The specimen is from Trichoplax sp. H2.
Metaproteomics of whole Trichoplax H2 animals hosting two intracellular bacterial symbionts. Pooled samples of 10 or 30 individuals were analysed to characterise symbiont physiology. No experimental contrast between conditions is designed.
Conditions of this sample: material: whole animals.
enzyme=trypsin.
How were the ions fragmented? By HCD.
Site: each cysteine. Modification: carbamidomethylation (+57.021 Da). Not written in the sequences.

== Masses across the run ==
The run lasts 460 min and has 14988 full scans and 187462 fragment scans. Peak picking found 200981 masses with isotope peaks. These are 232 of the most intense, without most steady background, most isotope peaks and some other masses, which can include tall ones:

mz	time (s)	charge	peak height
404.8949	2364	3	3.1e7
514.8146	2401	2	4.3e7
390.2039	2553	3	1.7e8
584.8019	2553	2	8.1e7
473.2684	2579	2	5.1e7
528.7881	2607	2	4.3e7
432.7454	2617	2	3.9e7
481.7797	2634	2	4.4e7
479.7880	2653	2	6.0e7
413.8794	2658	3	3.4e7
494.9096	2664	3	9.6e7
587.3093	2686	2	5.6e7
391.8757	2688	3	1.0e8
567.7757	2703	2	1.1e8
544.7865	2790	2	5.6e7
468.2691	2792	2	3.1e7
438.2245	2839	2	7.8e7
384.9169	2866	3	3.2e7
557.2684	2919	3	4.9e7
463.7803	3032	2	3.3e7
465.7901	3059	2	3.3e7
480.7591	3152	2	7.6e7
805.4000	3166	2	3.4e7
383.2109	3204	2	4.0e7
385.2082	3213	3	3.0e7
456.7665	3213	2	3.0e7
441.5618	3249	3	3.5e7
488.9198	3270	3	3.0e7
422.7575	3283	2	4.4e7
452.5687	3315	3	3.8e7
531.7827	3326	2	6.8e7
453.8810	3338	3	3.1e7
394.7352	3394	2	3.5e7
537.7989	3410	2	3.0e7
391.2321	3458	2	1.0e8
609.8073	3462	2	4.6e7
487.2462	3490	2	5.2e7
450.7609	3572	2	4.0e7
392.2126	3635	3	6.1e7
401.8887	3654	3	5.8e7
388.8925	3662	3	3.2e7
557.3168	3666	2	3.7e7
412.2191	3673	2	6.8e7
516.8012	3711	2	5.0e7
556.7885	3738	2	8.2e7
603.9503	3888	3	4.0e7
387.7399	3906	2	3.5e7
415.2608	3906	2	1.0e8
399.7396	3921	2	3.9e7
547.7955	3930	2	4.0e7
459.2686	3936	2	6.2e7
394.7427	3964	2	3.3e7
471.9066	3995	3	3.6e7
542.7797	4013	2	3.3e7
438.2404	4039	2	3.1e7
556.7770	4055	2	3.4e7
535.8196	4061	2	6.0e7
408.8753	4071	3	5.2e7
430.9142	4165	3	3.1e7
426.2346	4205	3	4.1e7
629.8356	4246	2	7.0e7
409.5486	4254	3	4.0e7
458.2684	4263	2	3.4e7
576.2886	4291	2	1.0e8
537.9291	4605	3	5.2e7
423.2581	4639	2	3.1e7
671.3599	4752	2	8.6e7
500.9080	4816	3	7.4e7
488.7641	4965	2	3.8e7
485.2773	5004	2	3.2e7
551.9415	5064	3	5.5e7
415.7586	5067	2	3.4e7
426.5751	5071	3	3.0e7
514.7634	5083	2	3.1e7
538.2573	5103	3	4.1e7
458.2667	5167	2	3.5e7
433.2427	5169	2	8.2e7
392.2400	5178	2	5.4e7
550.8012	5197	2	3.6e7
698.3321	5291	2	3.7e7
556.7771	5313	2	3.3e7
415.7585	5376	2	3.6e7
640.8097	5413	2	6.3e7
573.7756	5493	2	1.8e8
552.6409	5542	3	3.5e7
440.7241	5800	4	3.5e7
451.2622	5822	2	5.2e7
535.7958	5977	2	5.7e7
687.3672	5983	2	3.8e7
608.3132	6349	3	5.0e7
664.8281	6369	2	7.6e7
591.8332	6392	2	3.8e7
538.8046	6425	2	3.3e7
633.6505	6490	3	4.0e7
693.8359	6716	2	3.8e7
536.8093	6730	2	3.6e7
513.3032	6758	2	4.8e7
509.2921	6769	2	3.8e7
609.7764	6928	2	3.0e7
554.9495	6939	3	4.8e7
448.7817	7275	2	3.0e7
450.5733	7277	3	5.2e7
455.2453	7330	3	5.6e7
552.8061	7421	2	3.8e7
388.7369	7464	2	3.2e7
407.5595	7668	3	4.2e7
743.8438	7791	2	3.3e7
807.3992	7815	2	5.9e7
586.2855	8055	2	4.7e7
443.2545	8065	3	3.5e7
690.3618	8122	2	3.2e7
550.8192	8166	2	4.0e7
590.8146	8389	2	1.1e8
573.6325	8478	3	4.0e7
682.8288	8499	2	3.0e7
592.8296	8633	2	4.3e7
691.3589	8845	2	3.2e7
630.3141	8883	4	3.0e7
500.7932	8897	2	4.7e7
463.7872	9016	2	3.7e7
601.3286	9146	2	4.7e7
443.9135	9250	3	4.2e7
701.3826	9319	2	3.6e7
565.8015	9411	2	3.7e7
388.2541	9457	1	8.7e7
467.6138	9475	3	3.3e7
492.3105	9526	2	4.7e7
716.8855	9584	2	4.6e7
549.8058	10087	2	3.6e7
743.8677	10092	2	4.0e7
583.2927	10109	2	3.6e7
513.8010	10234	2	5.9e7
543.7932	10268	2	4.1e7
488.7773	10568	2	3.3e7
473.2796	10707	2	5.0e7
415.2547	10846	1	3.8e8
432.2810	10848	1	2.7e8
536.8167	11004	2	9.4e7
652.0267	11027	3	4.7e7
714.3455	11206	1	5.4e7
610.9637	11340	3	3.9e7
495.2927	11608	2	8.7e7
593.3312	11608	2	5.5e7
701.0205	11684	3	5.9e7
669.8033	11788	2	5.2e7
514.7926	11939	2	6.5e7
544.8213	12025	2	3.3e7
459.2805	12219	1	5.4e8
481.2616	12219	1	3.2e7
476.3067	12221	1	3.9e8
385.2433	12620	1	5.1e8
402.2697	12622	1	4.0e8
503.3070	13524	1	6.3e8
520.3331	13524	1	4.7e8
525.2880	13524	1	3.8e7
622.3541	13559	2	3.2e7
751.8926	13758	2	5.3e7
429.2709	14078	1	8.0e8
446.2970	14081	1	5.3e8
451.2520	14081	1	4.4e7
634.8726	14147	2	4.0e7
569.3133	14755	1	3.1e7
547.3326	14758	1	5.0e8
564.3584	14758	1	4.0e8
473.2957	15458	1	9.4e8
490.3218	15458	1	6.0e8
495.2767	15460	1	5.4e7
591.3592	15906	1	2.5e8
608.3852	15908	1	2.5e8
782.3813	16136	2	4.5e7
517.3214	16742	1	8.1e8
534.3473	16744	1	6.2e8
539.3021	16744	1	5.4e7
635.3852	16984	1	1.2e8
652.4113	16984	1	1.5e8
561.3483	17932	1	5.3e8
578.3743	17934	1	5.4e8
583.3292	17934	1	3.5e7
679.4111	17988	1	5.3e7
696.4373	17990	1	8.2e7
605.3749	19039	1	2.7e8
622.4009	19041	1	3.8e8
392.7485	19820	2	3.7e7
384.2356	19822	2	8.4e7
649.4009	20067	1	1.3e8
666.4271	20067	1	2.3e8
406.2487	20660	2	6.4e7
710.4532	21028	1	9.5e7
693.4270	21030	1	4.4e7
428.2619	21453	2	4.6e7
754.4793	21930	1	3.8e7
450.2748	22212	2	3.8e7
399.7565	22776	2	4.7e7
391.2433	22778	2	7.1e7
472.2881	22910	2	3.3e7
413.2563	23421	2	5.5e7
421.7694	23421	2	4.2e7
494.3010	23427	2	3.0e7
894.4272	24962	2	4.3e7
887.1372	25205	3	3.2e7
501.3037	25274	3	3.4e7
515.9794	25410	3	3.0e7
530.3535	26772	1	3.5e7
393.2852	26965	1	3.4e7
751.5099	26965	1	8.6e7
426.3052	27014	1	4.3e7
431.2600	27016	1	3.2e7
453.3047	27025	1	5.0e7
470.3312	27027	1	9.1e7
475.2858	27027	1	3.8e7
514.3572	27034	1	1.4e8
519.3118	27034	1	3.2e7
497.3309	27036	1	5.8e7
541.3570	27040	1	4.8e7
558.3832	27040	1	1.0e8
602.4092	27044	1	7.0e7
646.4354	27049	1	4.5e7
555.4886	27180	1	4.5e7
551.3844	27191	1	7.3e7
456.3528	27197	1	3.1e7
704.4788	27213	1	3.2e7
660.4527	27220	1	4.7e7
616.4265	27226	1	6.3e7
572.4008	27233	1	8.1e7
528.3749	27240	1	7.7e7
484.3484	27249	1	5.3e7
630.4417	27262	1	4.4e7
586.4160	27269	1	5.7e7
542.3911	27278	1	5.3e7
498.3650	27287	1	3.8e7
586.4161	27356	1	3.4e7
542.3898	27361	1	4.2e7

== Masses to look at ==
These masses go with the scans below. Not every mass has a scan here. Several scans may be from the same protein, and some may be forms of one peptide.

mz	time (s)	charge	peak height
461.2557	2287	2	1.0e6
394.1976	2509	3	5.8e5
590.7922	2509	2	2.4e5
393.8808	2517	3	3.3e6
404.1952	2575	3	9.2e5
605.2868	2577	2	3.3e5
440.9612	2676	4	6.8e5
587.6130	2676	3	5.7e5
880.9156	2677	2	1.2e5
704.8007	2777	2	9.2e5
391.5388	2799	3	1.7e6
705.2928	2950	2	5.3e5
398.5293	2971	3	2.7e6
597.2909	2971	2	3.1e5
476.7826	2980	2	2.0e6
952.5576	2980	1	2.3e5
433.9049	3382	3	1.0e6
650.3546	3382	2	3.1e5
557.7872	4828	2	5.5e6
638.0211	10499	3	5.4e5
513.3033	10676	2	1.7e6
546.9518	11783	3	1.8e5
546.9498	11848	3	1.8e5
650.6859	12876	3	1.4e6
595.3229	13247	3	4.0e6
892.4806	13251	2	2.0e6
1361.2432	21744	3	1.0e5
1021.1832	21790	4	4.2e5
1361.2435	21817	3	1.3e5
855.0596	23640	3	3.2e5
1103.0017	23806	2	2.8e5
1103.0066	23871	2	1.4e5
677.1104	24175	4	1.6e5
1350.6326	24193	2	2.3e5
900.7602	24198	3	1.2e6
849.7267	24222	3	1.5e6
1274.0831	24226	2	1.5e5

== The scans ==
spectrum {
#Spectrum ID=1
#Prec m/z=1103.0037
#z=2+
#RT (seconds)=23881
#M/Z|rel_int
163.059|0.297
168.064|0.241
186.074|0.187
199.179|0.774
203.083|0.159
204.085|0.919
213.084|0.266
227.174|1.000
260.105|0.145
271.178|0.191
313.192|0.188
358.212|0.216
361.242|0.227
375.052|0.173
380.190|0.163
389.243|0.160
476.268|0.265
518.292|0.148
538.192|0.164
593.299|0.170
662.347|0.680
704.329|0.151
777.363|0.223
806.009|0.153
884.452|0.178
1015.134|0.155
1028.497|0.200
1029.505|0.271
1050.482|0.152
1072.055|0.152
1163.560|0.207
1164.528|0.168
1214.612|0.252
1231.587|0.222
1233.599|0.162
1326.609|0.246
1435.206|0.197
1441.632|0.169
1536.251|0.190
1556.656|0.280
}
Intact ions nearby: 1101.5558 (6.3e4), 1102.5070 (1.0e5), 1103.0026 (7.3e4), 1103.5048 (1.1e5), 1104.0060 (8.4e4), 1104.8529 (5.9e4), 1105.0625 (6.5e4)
Fragment matches:
- 199.179: a2
- 227.174: b2
- 260.105: internal-MAG
- 358.212: b3
- 361.242: y3
- 476.268: y4
- 662.347: y5
- 1326.609: y10
- 1441.632: y11
- 1556.656: y12
Candidate: LLMAGYDDYNCNIWDTLK (secure, 99%)

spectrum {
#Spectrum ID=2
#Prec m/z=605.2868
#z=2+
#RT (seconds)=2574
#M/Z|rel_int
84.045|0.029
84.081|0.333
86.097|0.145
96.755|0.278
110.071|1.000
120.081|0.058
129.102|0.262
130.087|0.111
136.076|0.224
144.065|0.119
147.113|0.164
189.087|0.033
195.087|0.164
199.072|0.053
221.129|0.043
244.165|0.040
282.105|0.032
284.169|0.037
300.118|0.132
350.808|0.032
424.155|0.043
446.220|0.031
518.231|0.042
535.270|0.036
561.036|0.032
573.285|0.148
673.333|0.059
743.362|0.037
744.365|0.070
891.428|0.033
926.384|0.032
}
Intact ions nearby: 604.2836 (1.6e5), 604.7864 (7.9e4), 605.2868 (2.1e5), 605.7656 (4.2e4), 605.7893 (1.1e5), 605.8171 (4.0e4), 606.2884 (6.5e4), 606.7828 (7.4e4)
Fragment matches:
- 84.045: imm E-H2O
- 84.081: imm K-NH3
- 86.097: imm L/I
- 110.071: imm H
- 129.102: y1-H2O
- 130.087: y1-NH3
- 147.113: y1
- 195.087: b2
- 284.169: y2
- 424.155: b4
- 573.285: prec-CH4SO²⁺
- 673.333: y5
Candidate: HGNDLLM[+15.9949]EHK (secure, 99%)

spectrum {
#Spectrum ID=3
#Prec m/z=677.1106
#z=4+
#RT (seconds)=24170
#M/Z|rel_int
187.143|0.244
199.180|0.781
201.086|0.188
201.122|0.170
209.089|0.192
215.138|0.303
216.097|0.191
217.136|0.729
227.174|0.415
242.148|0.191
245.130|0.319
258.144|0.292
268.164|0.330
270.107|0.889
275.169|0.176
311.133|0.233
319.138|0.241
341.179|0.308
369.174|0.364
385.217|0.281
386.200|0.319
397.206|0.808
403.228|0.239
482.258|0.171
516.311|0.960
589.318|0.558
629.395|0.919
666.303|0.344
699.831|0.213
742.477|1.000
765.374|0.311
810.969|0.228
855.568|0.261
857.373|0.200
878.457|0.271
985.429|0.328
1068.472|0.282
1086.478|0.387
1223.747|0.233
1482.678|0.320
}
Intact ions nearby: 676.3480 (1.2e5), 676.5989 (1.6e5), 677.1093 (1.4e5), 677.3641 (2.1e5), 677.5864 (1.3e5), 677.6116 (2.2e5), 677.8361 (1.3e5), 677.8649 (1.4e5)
Fragment matches:
- 187.143: a2
- 199.180: internal-II-CO
- 215.138: b2
- 227.174: internal-II
- 242.148: internal-LQ
- 258.144: y2-NH3
- 268.164: internal-PGL
- 270.107: internal-PGD
- 275.169: y2
- 369.174: internal-PGDV
- 385.217: y3-H2O
- 386.200: y3-NH3
- 397.206: internal-PGLE
- 403.228: y3
- 482.258: internal-PGDVI
- 516.311: y4
- 629.395: y5
- 742.477: y6
- 855.568: y7
- 857.373: b8
- 985.429: b9
- 1068.472: b10-H2O
- 1086.478: b10
- 1482.678: b14
Candidate: ITFHGEGDQTPGLEPGDVIIILQQK (probable, 90%)

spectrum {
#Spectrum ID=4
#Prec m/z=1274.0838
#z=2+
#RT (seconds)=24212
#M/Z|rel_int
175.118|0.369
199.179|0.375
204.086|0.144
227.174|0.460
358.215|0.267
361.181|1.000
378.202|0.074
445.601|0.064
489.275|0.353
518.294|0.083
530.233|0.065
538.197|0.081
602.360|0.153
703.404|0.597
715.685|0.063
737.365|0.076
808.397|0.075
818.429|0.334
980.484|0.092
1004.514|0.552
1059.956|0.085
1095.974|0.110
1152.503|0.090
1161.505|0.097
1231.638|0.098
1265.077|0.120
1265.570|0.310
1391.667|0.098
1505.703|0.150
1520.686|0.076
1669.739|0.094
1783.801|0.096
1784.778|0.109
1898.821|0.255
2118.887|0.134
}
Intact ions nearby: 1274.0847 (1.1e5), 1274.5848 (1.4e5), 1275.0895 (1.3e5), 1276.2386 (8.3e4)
Compared with scan 1, the neutral mass is about 342.16 Da heavier. Shared peaks include scan 1's b2 and b3. Moved by the same mass: that scan's y3 to 703.404 (y6 here), y4 to 818.429 (y7 here), y5 to 1004.514 (y8 here), y11 to 1783.801 (y14 here), y12 to 1898.821 (y15 here).
Fragment matches:
- 175.118: y1
- 199.179: a2
- 227.174: b2
- 358.215: b3
- 361.181: y3
- 489.275: y4
- 602.360: y5
- 703.404: y6
- 818.429: y7
- 1004.514: y8
- 1059.956: y17²⁺
- 1231.638: y10
- 1265.077: prec-H2O²⁺
- 1265.570: prec-NH3²⁺
- 1391.667: y11
- 1505.703: y12
- 1783.801: y14
- 1898.821: y15
- 2118.887: y17
Candidate: LLMAGYDDYNCNIWDTLKGER (secure, 99%)

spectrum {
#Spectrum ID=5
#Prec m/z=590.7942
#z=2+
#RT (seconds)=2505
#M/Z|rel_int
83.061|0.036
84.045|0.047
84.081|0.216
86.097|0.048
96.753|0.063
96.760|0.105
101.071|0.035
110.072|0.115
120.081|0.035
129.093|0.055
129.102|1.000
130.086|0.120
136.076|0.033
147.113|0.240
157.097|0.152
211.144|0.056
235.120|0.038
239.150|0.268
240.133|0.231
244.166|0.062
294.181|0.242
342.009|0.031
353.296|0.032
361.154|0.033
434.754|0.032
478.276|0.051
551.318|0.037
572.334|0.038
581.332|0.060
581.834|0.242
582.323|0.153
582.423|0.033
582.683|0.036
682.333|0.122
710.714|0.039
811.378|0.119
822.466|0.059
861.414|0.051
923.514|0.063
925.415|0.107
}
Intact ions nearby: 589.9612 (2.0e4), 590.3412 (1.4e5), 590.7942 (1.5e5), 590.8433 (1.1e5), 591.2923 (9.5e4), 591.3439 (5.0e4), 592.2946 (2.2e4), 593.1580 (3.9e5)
Fragment matches:
- 84.045: imm E-H2O
- 84.081: imm K-NH3
- 110.072: imm H
- 129.102: a2
- 130.086: y1-NH3
- 147.113: y1
- 157.097: b2
- 235.120: internal-PH
- 244.166: y2
- 478.276: y4
- 682.333: y6
- 811.378: y7
- 925.415: y8
Candidate: GVVNEGM[+15.9949]PHPK (secure, 99%)

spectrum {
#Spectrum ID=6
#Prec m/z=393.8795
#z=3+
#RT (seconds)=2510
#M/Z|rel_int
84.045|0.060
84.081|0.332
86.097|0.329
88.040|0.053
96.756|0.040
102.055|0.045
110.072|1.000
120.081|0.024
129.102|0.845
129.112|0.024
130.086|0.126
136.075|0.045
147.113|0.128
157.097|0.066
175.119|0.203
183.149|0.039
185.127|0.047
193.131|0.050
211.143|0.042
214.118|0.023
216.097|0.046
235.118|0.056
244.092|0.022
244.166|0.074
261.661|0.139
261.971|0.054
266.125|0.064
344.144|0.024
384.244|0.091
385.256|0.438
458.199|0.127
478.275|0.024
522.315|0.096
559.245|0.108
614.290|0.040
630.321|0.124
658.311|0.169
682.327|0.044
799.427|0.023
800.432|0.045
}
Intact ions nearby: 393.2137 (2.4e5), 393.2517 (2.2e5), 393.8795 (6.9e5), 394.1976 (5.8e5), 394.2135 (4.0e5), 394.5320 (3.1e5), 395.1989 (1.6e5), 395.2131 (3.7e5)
Fragment matches:
- 84.045: imm E-H2O
- 86.097: imm L/I
- 88.040: imm D
- 102.055: imm E
- 110.072: imm H
- 129.112: a1
- 175.119: y1
- 183.149: internal-PL-CO
- 193.131: y3²⁺
- 211.143: internal-PL
- 235.118: internal-HP
- 261.661: y4²⁺
- 385.256: y3
- 458.199: b4
- 522.315: y4
- 559.245: b5
- 630.321: a6
- 658.311: b6
Candidate: RGEDTVHPLR (secure, 99%)

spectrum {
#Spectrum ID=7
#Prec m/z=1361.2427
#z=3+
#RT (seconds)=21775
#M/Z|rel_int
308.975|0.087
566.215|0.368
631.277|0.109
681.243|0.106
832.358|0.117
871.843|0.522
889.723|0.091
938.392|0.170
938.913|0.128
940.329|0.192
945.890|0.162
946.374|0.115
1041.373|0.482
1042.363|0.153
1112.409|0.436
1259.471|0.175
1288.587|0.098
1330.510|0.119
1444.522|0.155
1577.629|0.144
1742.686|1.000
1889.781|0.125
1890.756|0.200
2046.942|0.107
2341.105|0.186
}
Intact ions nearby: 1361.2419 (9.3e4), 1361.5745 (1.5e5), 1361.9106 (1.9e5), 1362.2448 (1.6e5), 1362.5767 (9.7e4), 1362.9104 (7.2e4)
Fragment matches:
- 566.215: y4
- 681.243: y5
- 871.843: y16²⁺
- 938.392: b17²⁺
- 940.329: y8
- 1041.373: y9
- 1112.409: y10
- 1259.471: y11
- 1330.510: y12
- 1577.629: b14
- 1742.686: y16
- 1889.781: y17
Candidate: TGQCQQTFTGHESDINAVAFFPNSNAFATGSDDACCR (probable, 90%)

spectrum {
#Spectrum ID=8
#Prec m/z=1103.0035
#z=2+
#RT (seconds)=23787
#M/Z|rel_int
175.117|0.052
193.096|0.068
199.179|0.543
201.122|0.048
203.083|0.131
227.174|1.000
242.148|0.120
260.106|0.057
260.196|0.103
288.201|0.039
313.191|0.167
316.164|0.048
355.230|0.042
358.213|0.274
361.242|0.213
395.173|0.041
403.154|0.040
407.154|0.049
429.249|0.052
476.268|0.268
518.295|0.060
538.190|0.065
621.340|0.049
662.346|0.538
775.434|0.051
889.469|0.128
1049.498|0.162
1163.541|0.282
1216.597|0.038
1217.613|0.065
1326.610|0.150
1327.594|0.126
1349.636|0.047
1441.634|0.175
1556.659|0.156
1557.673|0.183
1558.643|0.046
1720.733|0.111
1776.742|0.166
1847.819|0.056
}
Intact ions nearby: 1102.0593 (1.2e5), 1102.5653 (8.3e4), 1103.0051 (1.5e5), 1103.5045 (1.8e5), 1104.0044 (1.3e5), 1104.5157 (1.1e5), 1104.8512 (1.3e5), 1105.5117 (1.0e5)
The same precursor as scan 1, but 2 min earlier. The peaks in common include scan 1's b2, b3, y3, y4, y5, y10, y11 and y12.
Fragment matches:
- 199.179: a2
- 203.083: internal-MA
- 227.174: b2
- 260.106: internal-MAG
- 260.196: y2
- 358.213: b3
- 361.242: y3
- 407.154: internal-AGYD
- 429.249: b4
- 476.268: y4
- 662.346: y5
- 775.434: y6
- 889.469: y7
- 1049.498: y8
- 1163.541: y9
- 1326.610: y10
- 1441.634: y11
- 1556.659: y12
- 1557.673: y12+i
- 1776.742: y14
Candidate: LLMAGYDDYNCNIWDTLK (secure, 99%)

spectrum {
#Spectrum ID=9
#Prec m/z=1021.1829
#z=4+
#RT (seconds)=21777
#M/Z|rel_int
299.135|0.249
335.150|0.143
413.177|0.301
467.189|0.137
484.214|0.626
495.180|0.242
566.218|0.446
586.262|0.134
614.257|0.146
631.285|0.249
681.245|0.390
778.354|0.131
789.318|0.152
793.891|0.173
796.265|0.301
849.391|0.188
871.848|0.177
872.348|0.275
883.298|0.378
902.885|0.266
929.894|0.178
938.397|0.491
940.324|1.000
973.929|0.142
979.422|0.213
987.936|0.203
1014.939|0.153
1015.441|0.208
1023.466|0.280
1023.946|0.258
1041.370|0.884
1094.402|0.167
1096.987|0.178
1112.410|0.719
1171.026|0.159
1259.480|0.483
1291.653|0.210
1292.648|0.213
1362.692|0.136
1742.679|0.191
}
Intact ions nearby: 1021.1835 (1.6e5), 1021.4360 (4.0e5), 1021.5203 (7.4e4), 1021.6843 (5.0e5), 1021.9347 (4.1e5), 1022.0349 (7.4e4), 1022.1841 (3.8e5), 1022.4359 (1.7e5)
The same neutral mass as scan 7, at another charge and at about the same time. Recurring here: scan 7's y4, y5, y8, y9, y10, y11, y16 and y16²⁺.
Fragment matches:
- 299.135: internal-PNS
- 335.150: y2
- 413.177: internal-PNSN
- 484.214: internal-PNSNA
- 495.180: y3
- 566.218: y4
- 631.285: internal-PNSNAF
- 681.245: y5
- 789.318: b14²⁺
- 796.265: y6
- 871.848: y16²⁺
- 872.348: y16²⁺+i
- 883.298: y7
- 902.885: b16²⁺
- 929.894: b17-NH3²⁺
- 938.397: b17²⁺
- 940.324: y8
- 979.422: b18-NH3²⁺
- 987.936: b18²⁺
- 1014.939: b19-NH3²⁺
- 1015.441: b19-NH3²⁺+i
- 1041.370: y9
- 1094.402: y10-H2O
- 1096.987: b20²⁺
- 1112.410: y10
- 1259.480: y11
- 1742.679: y16
Candidate: TGQCQQTFTGHESDINAVAFFPNSNAFATGSDDACCR (probable, 90%)

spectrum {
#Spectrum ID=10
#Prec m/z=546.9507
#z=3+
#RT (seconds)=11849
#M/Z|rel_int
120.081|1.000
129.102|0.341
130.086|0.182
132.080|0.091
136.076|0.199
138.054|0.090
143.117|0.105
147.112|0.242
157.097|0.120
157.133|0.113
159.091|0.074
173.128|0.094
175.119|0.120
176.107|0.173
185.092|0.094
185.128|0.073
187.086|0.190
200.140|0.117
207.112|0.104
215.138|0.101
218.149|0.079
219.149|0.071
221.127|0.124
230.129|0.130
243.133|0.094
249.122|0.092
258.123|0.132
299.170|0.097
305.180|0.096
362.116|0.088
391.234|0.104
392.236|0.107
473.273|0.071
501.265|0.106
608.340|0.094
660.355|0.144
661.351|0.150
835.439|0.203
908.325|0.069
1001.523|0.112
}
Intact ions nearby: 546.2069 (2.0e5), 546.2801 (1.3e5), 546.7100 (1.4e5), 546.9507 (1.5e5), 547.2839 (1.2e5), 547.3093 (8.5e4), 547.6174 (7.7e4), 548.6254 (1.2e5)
Fragment matches:
- 120.081: imm F
- 129.102: y1-H2O
- 130.086: y1-NH3
- 147.112: y1
- 200.140: y2-H2O
- 218.149: y2
- 221.127: a2
- 249.122: b2
- 305.180: y3
- 501.265: y9²⁺
- 661.351: y6
- 1001.523: y9
Candidate: FTLEFPKDNEISAK (probable, 90%)

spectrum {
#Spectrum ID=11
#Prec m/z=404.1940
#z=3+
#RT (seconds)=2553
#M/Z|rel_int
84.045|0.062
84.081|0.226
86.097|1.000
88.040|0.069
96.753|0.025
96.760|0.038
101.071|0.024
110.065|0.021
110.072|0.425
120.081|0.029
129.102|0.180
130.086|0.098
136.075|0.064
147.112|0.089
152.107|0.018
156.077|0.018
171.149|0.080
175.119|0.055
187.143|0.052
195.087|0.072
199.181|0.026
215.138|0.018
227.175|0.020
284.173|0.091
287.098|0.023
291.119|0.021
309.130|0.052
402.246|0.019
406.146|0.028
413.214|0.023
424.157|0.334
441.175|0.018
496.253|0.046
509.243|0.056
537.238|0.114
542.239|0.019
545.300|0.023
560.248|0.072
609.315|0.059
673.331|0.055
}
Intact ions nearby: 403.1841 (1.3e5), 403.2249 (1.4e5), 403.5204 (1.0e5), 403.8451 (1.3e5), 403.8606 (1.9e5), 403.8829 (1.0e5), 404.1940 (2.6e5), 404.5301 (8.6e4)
Fragment matches:
- 84.045: imm E-H2O
- 84.081: imm K-NH3
- 86.097: imm L/I
- 88.040: imm D
- 110.072: imm H
- 129.102: y1-H2O
- 130.086: y1-NH3
- 147.112: y1
- 195.087: b2
- 199.181: internal-LL-CO
- 227.175: internal-LL
- 284.173: y2
- 287.098: internal-GND
- 291.119: b3-H2O
- 309.130: b3
- 406.146: b4-H2O
- 413.214: y3
- 424.157: b4
- 496.253: y4-CH4SO
- 509.243: a5
- 537.238: b5
- 542.239: y4-H2O
- 560.248: y4
- 673.331: y5
Candidate: HGNDLLM[+15.9949]EHK via the M+1 peak (secure, 99%)

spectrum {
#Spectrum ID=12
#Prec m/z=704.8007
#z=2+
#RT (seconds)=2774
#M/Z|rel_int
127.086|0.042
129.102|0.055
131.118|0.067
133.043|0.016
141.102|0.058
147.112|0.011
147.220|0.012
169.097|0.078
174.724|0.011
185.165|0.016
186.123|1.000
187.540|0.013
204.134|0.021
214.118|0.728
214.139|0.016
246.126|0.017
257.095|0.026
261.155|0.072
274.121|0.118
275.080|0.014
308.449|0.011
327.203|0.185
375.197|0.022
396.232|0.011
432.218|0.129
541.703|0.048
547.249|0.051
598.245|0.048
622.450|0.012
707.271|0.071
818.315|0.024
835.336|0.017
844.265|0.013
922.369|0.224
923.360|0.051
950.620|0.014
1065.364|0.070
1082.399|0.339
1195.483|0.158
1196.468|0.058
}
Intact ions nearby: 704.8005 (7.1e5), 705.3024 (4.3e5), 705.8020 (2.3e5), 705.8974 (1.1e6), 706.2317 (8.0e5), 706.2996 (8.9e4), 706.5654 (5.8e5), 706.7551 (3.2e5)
Fragment matches:
- 129.102: y1-H2O
- 133.043: imm C(cam)
- 147.112: y1
- 186.123: a2
- 204.134: y2
- 214.118: b2
- 246.126: internal-IC-CO
- 261.155: y3
- 274.121: internal-IC
- 327.203: b3
- 375.197: y4
- 432.218: y5
- 541.703: y10²⁺
- 547.249: y6
- 598.245: y11²⁺
- 707.271: y7
- 818.315: y8-NH3
- 835.336: y8
- 922.369: y9
- 1065.364: y10-NH3
- 1082.399: y10
- 1195.483: y11
Candidate: NVICSQCDGNGGK (secure, 99%)

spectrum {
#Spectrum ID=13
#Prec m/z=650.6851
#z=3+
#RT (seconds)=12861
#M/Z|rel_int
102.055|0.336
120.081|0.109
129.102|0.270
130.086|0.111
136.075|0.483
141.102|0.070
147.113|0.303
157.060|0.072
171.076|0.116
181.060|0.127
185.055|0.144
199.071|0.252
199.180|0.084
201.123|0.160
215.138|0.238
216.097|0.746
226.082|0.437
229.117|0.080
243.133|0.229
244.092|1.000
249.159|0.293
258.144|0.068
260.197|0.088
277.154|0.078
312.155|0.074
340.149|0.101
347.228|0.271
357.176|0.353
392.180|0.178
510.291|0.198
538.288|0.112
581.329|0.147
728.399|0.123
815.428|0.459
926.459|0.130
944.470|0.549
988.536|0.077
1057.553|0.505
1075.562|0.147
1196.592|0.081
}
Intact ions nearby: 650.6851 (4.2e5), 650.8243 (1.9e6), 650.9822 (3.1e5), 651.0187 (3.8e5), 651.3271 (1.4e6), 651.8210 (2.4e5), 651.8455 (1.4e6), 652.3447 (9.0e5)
Fragment matches:
- 102.055: imm E
- 129.102: y1-H2O
- 130.086: y1-NH3
- 136.075: imm Y
- 147.113: y1
- 249.159: a2
- 258.144: internal-GVT
- 277.154: b2
- 392.180: b3
- 538.288: y10²⁺
- 1057.553: y10-H2O
- 1075.562: y10
Candidate: LYDILGVTPTASDSELKK (uncertain, 60%)
Probable second peptide in the scan: NELESFAYSLK, 2+, precursor 650.82. Ions: b2 244.092, y2 260.197, y3 347.228, b3 357.176, y4 510.291, y5 581.329, y6 728.399, y7 815.428, y8 944.470

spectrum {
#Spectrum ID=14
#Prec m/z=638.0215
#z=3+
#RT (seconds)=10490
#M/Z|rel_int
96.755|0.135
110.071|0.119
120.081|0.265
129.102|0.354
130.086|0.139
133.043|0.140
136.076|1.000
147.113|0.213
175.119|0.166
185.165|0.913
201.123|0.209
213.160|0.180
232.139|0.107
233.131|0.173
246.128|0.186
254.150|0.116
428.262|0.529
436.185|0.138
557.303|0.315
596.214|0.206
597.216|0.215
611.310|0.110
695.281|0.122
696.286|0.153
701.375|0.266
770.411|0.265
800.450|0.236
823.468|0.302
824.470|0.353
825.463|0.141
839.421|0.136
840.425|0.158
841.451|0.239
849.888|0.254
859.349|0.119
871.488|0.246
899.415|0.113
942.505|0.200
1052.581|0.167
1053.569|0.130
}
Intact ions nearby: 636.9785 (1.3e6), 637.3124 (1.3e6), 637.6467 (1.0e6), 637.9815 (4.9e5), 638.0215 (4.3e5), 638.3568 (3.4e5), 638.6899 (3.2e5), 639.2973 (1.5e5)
Fragment matches:
- 175.119: y1
- 232.139: y2
- 254.150: b3-NH3
- 428.262: y4
- 557.303: y5
- 701.375: b7
- 770.411: y7
- 800.450: b8
- 841.451: y8
- 871.488: b9
- 942.505: y9
Candidate: KAADTTLVAVTANVEPVGR (secure, 99%)
Probable second peptide in the scan: LVERPLDIDYVCCEK, 3+, precursor 636.98. Ions: y1 147.113, b2 213.160, y3 436.185, y4 596.214, y5 695.281, b7 823.468

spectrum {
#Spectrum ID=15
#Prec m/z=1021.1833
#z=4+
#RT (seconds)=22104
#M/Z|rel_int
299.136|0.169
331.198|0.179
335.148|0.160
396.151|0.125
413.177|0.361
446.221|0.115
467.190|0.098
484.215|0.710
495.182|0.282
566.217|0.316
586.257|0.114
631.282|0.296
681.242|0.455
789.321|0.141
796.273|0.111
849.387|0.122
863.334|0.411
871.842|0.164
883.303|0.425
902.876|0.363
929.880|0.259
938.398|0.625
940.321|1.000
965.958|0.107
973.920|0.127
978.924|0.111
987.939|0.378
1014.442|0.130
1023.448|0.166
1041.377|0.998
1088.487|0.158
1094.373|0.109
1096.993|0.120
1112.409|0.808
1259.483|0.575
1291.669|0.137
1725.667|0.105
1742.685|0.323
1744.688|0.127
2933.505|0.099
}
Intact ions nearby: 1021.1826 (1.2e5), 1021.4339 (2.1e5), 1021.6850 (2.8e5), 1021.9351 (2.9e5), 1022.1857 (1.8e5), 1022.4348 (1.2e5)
Same precursor as scan 9, but 5 min later. Recurring here: that scan's y6, y7, y8, y9, y10, y11, y16 and y16²⁺.
Fragment matches:
- 299.136: internal-PNS
- 335.148: y2
- 413.177: internal-PNSN
- 484.215: internal-PNSNA
- 495.182: y3
- 566.217: y4
- 631.282: internal-PNSNAF
- 681.242: y5
- 789.321: b14²⁺
- 796.273: y6
- 863.334: y16-NH3²⁺
- 871.842: y16²⁺
- 883.303: y7
- 902.876: b16²⁺
- 929.880: b17-NH3²⁺
- 938.398: b17²⁺
- 940.321: y8
- 978.924: b18-H2O²⁺
- 987.939: b18²⁺
- 1014.442: b19-H2O²⁺
- 1023.448: b19²⁺
- 1041.377: y9
- 1088.487: b20-NH3²⁺
- 1096.993: b20²⁺
- 1112.409: y10
- 1259.483: y11
- 1725.667: y16-NH3
- 1742.685: y16
Candidate: TGQCQQTFTGHESDINAVAFFPNSNAFATGSDDACCR (probable, 90%)

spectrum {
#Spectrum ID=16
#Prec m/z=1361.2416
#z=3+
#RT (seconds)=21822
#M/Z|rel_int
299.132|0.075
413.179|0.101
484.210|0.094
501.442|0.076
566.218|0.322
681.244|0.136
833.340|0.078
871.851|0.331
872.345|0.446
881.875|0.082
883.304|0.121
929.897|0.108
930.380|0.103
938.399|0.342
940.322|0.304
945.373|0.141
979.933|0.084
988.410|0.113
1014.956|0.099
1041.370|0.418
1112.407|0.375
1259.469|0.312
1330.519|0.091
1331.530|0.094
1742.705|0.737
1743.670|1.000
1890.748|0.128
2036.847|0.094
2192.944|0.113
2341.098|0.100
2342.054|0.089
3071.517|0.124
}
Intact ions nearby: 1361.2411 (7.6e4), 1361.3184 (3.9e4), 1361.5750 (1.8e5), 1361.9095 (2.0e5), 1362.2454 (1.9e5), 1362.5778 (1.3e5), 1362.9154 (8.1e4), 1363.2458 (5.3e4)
The same neutral mass as scan 9, in a different charge state. Recurring here: that scan's y5, y7, y8, y9, y10, y11, y16 and y16²⁺.
Fragment matches:
- 413.179: internal-PNSN
- 566.218: y4
- 681.244: y5
- 871.851: y16²⁺
- 872.345: y16²⁺+i
- 883.304: y7
- 929.897: b17-NH3²⁺
- 938.399: b17²⁺
- 940.322: y8
- 945.373: y17²⁺
- 1014.956: b19-NH3²⁺
- 1041.370: y9
- 1112.407: y10
- 1259.469: y11
- 1330.519: y12
- 1331.530: y12+i
- 1742.705: y16
- 2036.847: y18
- 2192.944: b20
Candidate: TGQCQQTFTGHESDINAVAFFPNSNAFATGSDDACCR (probable, 90%)

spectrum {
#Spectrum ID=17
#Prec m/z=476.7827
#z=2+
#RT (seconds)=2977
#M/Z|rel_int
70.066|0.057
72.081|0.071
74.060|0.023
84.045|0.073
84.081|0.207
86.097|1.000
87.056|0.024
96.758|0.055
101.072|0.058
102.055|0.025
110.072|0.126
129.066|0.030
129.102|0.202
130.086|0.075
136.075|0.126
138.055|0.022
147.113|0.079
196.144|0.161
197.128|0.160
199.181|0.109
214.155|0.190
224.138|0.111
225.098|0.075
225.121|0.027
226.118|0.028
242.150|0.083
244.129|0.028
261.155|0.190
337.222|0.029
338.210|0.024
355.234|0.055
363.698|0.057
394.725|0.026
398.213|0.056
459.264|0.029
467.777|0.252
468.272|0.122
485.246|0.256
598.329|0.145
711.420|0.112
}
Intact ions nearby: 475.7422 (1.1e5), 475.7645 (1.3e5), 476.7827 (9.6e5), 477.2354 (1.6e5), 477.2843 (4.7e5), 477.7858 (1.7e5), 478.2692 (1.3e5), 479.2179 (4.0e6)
Fragment matches:
- 84.045: imm Q-NH3
- 84.081: imm K-NH3
- 86.097: imm L/I
- 87.056: imm N
- 101.072: a1
- 110.072: imm H
- 129.102: y1-H2O
- 130.086: y1-NH3
- 147.113: y1
- 214.155: a2
- 224.138: b2-H2O
- 225.098: internal-SH
- 225.121: b2-NH3
- 242.150: b2
- 244.129: y2-NH3
- 261.155: y2
- 337.222: b3-H2O
- 338.210: b3-NH3
- 355.234: b3
- 394.725: b7-H2O²⁺
- 398.213: y3
- 467.777: prec-H2O²⁺
- 468.272: prec-NH3²⁺
- 485.246: y4
- 598.329: y5
- 711.420: y6
Candidate: QLLISHNK (secure, 99%)

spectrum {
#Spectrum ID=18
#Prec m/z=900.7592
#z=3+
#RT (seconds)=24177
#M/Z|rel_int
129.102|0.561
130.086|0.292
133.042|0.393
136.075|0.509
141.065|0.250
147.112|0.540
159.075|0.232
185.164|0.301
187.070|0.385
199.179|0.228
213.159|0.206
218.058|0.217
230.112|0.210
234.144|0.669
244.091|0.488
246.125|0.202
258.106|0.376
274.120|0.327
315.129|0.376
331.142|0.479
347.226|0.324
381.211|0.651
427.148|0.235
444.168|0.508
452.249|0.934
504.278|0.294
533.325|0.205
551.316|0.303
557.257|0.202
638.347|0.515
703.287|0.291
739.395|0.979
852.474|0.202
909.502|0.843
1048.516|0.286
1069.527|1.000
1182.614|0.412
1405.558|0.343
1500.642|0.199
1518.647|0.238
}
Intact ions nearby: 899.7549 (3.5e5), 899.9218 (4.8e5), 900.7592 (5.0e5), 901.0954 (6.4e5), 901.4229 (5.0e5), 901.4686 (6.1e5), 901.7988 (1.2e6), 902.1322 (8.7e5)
Fragment matches:
- 129.102: y1-H2O
- 130.086: y1-NH3
- 133.042: imm C(cam)
- 136.075: imm Y
- 147.112: y1
- 159.075: a2
- 187.070: b2
- 218.058: internal-CG
- 230.112: internal-QE-CO
- 234.144: y2
- 244.091: internal-DQ
- 246.125: internal-LC-CO
- 258.106: internal-QE
- 274.120: internal-LC
- 315.129: b3
- 331.142: internal-ICG
- 381.211: y3
- 427.148: b4-NH3
- 444.168: b4
- 452.249: y4
- 551.316: y5
- 557.257: b5
- 638.347: y6
- 703.287: b12²⁺
- 739.395: y7
- 852.474: y8
- 909.502: y9
- 1069.527: y10
- 1182.614: y11
- 1405.558: b12
- 1500.642: b13-H2O
- 1518.647: b13
Candidate: ADQELCVYSHDSIICGITSVAFSK (secure, 99%)

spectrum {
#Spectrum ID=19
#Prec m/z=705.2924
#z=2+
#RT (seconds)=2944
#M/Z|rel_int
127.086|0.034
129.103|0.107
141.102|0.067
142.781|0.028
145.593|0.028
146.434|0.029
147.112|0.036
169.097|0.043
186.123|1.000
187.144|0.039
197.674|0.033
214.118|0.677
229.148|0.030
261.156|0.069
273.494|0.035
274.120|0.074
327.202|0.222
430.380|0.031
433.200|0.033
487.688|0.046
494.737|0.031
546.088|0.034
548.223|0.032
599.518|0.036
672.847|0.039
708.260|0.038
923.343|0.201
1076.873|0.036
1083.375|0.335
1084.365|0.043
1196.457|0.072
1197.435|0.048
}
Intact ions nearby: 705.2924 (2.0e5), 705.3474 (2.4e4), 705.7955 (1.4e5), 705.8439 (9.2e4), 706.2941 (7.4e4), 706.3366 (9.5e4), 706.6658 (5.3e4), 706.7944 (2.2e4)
Compared with scan 12, this peptide measures about 0.98 Da heavier. Recurring here: that scan's b2, b3, y1 and y3. Shifted by that mass: that scan's y5 to 433.200, y6 to 548.223, y7 to 708.260, y9 to 923.343, y10 to 1083.375.
Fragment matches:
- 129.103: y1-H2O
- 147.112: y1
- 186.123: a2
- 214.118: b2
- 261.156: y3
- 274.120: internal-IC
- 327.202: b3
- 433.200: y5
- 548.223: y6
- 708.260: y7
- 923.343: y9
- 1083.375: y10
- 1196.457: y11
Candidate: NVICSQCDGN[+0.9840]GGK (probable, 95%)

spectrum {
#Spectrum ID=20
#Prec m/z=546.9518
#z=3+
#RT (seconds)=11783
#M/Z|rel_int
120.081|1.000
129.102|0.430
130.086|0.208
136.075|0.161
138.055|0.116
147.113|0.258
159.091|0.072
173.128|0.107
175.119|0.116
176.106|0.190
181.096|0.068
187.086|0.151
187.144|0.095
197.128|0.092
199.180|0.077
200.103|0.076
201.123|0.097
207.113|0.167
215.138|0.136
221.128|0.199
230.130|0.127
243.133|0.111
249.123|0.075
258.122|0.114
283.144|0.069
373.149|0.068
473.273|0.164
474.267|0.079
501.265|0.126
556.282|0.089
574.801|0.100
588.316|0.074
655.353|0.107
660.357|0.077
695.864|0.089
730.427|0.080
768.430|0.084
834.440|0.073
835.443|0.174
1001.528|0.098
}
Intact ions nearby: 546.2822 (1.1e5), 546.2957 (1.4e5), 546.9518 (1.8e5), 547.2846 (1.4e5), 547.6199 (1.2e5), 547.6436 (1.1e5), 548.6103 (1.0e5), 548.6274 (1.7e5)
Same precursor as scan 10. Shared peaks include scan 10's b2, y1, y9 and y9²⁺.
Fragment matches:
- 120.081: imm F
- 129.102: y1-H2O
- 130.086: y1-NH3
- 147.113: y1
- 201.123: y2-NH3
- 221.128: a2
- 249.123: b2
- 501.265: y9²⁺
- 574.801: y10²⁺
- 695.864: y12²⁺
- 1001.528: y9
Candidate: FTLEFPKDNEISAK (probable, 90%)

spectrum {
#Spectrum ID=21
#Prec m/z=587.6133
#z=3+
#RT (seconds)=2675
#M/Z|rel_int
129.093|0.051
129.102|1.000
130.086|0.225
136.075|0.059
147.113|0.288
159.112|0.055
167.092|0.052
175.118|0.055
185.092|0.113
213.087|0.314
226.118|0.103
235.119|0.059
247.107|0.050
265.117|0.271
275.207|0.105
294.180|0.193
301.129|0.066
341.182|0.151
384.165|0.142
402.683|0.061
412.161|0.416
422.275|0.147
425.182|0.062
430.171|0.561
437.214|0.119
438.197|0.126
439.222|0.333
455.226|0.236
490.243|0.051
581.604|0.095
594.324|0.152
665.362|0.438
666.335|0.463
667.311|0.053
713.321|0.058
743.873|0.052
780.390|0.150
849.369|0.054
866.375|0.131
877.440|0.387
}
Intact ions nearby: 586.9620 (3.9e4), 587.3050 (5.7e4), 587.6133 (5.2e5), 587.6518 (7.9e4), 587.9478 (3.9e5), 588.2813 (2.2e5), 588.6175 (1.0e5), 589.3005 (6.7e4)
Fragment matches:
- 129.102: y1-H2O
- 130.086: y1-NH3
- 136.075: imm Y
- 147.113: y1
- 185.092: internal-PD-CO
- 213.087: internal-PD
- 235.119: internal-HP
- 265.117: a2
- 294.180: y2
- 301.129: internal-YH
- 341.182: internal-PDK
- 412.161: b3-H2O
- 422.275: y3
- 430.171: b3
- 439.222: y8²⁺
- 455.226: internal-PDKN
- 490.243: y13³⁺
- 581.604: prec-H2O³⁺
- 594.324: y5
- 665.362: y6
- 666.335: y12²⁺
- 780.390: y7
- 866.375: b7-H2O
- 877.440: y8
Candidate: EYHPDKNPDAGDKFK (secure, 99%)

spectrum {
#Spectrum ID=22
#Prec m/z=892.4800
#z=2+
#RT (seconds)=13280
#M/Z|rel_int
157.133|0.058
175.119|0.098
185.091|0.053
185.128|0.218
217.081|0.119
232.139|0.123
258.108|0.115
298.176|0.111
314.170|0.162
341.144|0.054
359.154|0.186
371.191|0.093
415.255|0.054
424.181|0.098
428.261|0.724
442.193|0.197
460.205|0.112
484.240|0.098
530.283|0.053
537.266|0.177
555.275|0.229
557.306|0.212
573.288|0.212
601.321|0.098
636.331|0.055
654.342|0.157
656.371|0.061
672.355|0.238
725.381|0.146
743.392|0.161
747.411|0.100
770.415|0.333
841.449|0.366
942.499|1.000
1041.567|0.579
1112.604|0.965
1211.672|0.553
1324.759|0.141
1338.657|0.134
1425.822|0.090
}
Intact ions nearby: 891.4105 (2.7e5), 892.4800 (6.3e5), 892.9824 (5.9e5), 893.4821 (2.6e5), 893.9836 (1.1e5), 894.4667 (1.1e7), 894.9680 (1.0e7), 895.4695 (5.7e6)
Against scan 14, this peptide measures about 128.10 Da lighter. Shared peaks include scan 14's y1, y2, y4, y5, y7, y8 and y9. Shifted by that mass: that scan's b7 to 573.288 (b6 here), b8 to 672.355 (b7 here), b9 to 743.392 (b8 here).
Fragment matches:
- 175.119: y1
- 217.081: internal-DT
- 232.139: y2
- 258.108: b3
- 341.144: b4-H2O
- 359.154: b4
- 415.255: internal-TTLV
- 428.261: y4
- 442.193: b5-H2O
- 460.205: b5
- 555.275: b6-H2O
- 557.306: y5
- 573.288: b6
- 654.342: b7-H2O
- 656.371: y6
- 672.355: b7
- 725.381: b8-H2O
- 743.392: b8
- 770.415: y7
- 841.449: y8
- 942.499: y9
- 1041.567: y10
- 1112.604: y11
- 1211.672: y12
- 1324.759: y13
Candidate: AADTTLVAVTANVEPVGR (secure, 99%)

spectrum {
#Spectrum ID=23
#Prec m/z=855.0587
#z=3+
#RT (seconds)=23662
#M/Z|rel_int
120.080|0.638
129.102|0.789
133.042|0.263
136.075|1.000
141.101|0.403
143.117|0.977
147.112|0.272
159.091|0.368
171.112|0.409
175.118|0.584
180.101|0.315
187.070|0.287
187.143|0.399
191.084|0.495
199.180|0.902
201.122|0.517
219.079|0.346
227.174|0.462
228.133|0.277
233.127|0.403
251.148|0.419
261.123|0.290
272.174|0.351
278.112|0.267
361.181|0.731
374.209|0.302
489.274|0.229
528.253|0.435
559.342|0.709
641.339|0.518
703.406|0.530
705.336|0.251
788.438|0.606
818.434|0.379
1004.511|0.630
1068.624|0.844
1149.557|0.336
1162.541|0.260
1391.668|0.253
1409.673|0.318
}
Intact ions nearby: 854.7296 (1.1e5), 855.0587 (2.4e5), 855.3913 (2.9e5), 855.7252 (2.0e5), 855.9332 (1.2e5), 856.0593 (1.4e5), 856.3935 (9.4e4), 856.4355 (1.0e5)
Relative to scan 4, the neutral mass is about 16.00 Da heavier. Recurring here: scan 4's b2, y1, y3, y4, y6, y7, y8 and y11. Shifted by that mass: scan 4's b3 to 374.209.
Fragment matches:
- 133.042: imm C(cam)
- 136.075: imm Y
- 159.091: imm W
- 175.118: y1
- 199.180: a2
- 227.174: b2
- 361.181: y3
- 374.209: b3
- 489.274: y4
- 703.406: y6
- 818.434: y7
- 1004.511: y8
- 1391.668: y11
Candidate: LLM[+15.9949]AGYDDYNCNIWDTLKGER (probable, 90%)

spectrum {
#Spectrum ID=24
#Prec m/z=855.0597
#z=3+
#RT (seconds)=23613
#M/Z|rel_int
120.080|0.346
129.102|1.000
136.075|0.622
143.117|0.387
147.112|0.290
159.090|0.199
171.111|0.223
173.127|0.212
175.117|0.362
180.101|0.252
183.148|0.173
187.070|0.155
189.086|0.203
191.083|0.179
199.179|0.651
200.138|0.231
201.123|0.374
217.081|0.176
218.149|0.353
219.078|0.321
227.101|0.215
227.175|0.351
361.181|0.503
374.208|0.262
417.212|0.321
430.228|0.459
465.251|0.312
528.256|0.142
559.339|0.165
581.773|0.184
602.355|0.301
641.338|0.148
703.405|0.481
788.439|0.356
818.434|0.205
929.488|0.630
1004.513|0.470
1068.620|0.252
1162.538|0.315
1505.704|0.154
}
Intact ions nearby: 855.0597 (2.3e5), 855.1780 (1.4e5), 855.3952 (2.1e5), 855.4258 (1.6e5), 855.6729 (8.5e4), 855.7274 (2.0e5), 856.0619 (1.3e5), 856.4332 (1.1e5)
The same precursor as scan 23. Recurring here: that scan's b2, b3, y1, y3, y6, y7 and y8.
Fragment matches:
- 136.075: imm Y
- 159.090: imm W
- 175.117: y1
- 199.179: a2
- 227.175: b2
- 361.181: y3
- 374.208: b3
- 602.355: y5
- 703.405: y6
- 818.434: y7
- 1004.513: y8
- 1505.704: y12
Candidate: LLM[+15.9949]AGYDDYNCNIWDTLKGER (probable, 90%)

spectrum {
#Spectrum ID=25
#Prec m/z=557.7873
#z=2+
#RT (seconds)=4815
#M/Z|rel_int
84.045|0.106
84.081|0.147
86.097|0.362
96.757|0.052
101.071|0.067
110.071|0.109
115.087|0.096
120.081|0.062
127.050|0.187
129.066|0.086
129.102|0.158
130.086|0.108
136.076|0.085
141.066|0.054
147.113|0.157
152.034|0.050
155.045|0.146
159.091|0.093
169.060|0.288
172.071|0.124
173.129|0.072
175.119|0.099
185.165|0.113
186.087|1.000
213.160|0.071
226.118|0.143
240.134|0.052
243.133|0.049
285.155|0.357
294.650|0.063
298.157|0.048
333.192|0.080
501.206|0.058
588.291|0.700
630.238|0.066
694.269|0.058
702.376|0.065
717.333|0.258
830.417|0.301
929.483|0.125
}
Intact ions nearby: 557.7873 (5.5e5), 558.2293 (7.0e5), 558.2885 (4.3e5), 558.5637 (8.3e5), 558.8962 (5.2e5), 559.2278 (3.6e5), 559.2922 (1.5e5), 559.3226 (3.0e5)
Fragment matches:
- 84.045: imm E-H2O
- 86.097: imm L/I
- 101.071: imm Q
- 169.060: b2-NH3
- 175.119: y1
- 185.165: internal-VI-CO
- 186.087: b2
- 213.160: internal-VI
- 243.133: internal-IE
- 285.155: b3
- 294.650: y5²⁺
- 588.291: y5
- 717.333: y6
- 830.417: y7
- 929.483: y8
Candidate: GQVIEPGCVR (secure, 99%)

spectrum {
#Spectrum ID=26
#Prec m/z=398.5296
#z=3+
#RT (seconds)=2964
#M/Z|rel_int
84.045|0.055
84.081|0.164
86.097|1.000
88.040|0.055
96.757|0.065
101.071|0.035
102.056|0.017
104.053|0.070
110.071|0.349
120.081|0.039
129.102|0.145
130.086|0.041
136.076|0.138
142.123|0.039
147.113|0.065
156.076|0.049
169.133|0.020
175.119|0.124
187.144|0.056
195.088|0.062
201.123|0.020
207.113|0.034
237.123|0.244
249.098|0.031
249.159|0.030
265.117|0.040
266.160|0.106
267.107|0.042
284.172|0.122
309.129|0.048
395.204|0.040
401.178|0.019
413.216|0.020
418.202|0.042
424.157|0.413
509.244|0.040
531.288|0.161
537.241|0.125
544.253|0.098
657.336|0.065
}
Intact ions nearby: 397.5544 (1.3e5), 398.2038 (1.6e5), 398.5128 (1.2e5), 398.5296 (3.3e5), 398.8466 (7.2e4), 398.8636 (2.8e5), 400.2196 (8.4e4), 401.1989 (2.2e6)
Relative to scan 2, this peptide measures about 15.99 Da lighter. Recurring here: that scan's b2, b4, y1 and y2. Moved by the same mass: that scan's y5 to 657.336.
Fragment matches:
- 84.045: imm E-H2O
- 84.081: imm K-NH3
- 86.097: imm L/I
- 88.040: imm D
- 102.056: imm E
- 104.053: imm M
- 110.071: imm H
- 129.102: y1-H2O
- 130.086: y1-NH3
- 147.113: y1
- 195.088: b2
- 207.113: y3²⁺
- 249.098: internal-EH-H2O
- 266.160: y2-H2O
- 267.107: internal-EH
- 284.172: y2
- 309.129: b3
- 395.204: y3-H2O
- 413.216: y3
- 424.157: b4
- 509.244: a5
- 537.241: b5
- 544.253: y4
- 657.336: y5
Candidate: HGNDLLMEHK (secure, 99%)

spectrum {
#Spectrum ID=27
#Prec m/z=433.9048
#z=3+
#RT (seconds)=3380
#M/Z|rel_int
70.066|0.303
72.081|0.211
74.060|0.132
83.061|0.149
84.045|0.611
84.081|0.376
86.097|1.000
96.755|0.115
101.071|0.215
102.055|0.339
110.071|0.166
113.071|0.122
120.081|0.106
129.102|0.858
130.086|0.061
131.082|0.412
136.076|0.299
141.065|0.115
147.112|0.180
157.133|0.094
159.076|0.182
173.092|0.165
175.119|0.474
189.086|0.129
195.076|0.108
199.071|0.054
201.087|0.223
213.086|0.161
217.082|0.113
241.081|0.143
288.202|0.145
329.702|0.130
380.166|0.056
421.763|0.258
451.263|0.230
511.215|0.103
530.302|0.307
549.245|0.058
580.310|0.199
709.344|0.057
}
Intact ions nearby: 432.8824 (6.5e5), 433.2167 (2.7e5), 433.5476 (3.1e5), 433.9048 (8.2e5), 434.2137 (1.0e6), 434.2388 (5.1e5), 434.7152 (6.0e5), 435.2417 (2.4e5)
Fragment matches:
- 84.045: imm E-H2O
- 84.081: imm K-NH3
- 86.097: imm L/I
- 101.071: a1
- 102.055: imm E
- 175.119: y1
- 241.081: b2-NH3
- 288.202: y2
- 329.702: y5²⁺
- 421.763: y7²⁺
- 511.215: b5-H2O
- 530.302: y4
Candidate: QEAEALKNQIR (secure, 99%)

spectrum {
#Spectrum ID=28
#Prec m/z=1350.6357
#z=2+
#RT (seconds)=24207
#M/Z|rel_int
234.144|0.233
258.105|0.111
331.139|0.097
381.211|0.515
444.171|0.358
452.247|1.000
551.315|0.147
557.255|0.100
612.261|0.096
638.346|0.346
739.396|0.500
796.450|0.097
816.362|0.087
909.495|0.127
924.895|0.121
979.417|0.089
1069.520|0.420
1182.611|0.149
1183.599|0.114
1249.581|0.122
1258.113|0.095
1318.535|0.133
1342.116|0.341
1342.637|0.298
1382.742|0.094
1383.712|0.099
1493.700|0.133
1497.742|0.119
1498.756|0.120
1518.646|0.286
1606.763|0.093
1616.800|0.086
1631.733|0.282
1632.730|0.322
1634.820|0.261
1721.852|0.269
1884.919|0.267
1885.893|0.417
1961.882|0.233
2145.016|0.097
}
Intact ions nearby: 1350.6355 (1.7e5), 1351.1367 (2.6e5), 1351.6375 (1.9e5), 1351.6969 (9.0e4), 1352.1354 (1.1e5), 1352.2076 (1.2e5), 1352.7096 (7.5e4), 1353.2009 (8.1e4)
Same neutral mass as scan 18, in a different charge state. Shared peaks include that scan's y3, y4, y5, y6, y7, y9, y10 and y11.
Fragment matches:
- 234.144: y2
- 258.105: internal-QE
- 331.139: internal-ICG
- 381.211: y3
- 444.171: b4
- 452.247: y4
- 551.315: y5
- 557.255: b5
- 638.346: y6
- 739.396: y7
- 816.362: b7
- 909.495: y9
- 924.895: b16²⁺
- 979.417: b8
- 1069.520: y10
- 1182.611: y11
- 1318.535: b11
- 1342.116: prec-NH3²⁺
- 1382.742: y13
- 1497.742: y14
- 1498.756: y14+i
- 1518.646: b13
- 1616.800: y15-H2O
- 1631.733: b14
- 1632.730: b14+i
- 1634.820: y15
- 1721.852: y16
- 1884.919: y17
- 1961.882: b17
Candidate: ADQELCVYSHDSIICGITSVAFSK (secure, 99%)

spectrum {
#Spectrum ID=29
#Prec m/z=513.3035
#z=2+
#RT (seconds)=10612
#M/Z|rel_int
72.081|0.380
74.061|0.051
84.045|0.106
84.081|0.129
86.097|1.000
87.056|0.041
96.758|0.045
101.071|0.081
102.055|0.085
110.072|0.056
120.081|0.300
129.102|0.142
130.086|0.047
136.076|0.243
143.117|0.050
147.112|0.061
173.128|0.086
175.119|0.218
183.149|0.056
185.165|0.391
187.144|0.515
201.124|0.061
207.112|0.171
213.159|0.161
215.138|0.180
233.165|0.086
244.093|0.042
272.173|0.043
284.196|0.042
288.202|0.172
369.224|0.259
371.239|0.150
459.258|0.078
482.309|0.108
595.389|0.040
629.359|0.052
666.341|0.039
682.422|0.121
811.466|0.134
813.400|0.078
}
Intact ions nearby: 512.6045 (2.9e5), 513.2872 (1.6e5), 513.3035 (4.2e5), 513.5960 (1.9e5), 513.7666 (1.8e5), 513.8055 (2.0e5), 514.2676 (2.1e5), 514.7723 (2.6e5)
Fragment matches:
- 74.061: a1
- 84.045: imm E-H2O
- 86.097: imm L/I
- 102.055: imm E
- 173.128: internal-SL-CO
- 175.119: y1
- 187.144: a2
- 201.124: internal-SL
- 215.138: b2
- 272.173: y2
- 369.224: y3
- 482.309: y4
- 595.389: y5
- 682.422: y6
- 811.466: y7
Candidate: TLESLLPPR (secure, 99%)

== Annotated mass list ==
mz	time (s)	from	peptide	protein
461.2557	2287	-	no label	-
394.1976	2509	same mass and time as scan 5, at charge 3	GVVNEGM[+15.9949]PHPK	Uncharacterized protein (B3RVI5)
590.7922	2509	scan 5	GVVNEGM[+15.9949]PHPK	Uncharacterized protein (B3RVI5)
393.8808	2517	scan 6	RGEDTVHPLR	Uncharacterized protein (B3RVI5)
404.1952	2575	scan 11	HGNDLLM[+15.9949]EHK via the M+1 peak	Uncharacterized protein (B3RVI5)
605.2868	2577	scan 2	HGNDLLM[+15.9949]EHK	Uncharacterized protein (B3RVI5)
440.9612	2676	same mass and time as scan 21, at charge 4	EYHPDKNPDAGDKFK	Uncharacterized protein (B3RVI5)
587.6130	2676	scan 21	EYHPDKNPDAGDKFK	Uncharacterized protein (B3RVI5)
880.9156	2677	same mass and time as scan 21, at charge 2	EYHPDKNPDAGDKFK	Uncharacterized protein (B3RVI5)
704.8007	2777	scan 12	NVICSQCDGNGGK	Uncharacterized protein (B3RVI5)
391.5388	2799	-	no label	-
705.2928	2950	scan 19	NVICSQCDGN[+0.9840]GGK	Uncharacterized protein (B3RVI5)
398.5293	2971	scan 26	HGNDLLMEHK	Uncharacterized protein (B3RVI5)
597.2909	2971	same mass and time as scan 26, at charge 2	HGNDLLMEHK	Uncharacterized protein (B3RVI5)
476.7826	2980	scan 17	QLLISHNK	Uncharacterized protein (B3RVI5)
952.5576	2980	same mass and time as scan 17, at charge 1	QLLISHNK	Uncharacterized protein (B3RVI5)
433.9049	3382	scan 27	QEAEALKNQIR	G protein beta 1 subunit (B3RZG6)
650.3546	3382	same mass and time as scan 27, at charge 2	QEAEALKNQIR	G protein beta 1 subunit (B3RZG6)
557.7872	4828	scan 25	GQVIEPGCVR	Uncharacterized protein (B3RVI5)
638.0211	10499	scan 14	KAADTTLVAVTANVEPVGR	G protein beta 1 subunit (B3RZG6)
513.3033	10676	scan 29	TLESLLPPR	Uncharacterized protein (B3RVI5)
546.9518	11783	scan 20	FTLEFPKDNEISAK	Uncharacterized protein (B3RVI5)
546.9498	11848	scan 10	FTLEFPKDNEISAK	Uncharacterized protein (B3RVI5)
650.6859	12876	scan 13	LYDILGVTPTASDSELKK (uncertain)	Uncharacterized protein (B3RVI5), if the peptide is right
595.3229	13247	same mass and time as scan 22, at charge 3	AADTTLVAVTANVEPVGR	G protein beta 1 subunit (B3RZG6)
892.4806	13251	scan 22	AADTTLVAVTANVEPVGR	G protein beta 1 subunit (B3RZG6)
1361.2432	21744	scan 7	TGQCQQTFTGHESDINAVAFFPNSNAFATGSDDACCR	G protein beta 1 subunit (B3RZG6)
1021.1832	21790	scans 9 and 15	TGQCQQTFTGHESDINAVAFFPNSNAFATGSDDACCR	G protein beta 1 subunit (B3RZG6)
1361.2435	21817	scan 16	TGQCQQTFTGHESDINAVAFFPNSNAFATGSDDACCR	G protein beta 1 subunit (B3RZG6)
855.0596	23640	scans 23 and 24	LLM[+15.9949]AGYDDYNCNIWDTLKGER	G protein beta 1 subunit (B3RZG6)
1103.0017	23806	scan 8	LLMAGYDDYNCNIWDTLK	G protein beta 1 subunit (B3RZG6)
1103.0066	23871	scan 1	LLMAGYDDYNCNIWDTLK	G protein beta 1 subunit (B3RZG6)
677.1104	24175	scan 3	ITFHGEGDQTPGLEPGDVIIILQQK	Uncharacterized protein (B3RVI5)
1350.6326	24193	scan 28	ADQELCVYSHDSIICGITSVAFSK	G protein beta 1 subunit (B3RZG6)
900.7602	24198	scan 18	ADQELCVYSHDSIICGITSVAFSK	G protein beta 1 subunit (B3RZG6)
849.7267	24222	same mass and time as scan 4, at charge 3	LLMAGYDDYNCNIWDTLKGER	G protein beta 1 subunit (B3RZG6)
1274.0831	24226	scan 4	LLMAGYDDYNCNIWDTLKGER	G protein beta 1 subunit (B3RZG6)

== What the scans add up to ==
- Scans 1, 4, 7, 8, 9, 14, 15, 16, 18, 22, 23, 24, 27 and 28: 7 peptides of G protein beta 1 subunit (TRIADDRAFT_64010, B3RZG6, Trichoplax adhaerens). These scans cover residues 9-19, 24-42, 216-252, 258-281 and 285-305 of its 341 residues.
- Scans 2, 3, 5, 6, 10, 11, 12, 17, 19, 20, 21, 25, 26 and 29: 10 peptides of Uncharacterized protein (TRIADDRAFT_63279, B3RVI5, Trichoplax adhaerens). These scans cover residues 32-46, 106-115, 134-146, 225-249, 257-266, 287-315, 327-340 and 344-352 of its 400 residues. Scan 13 may belong here too.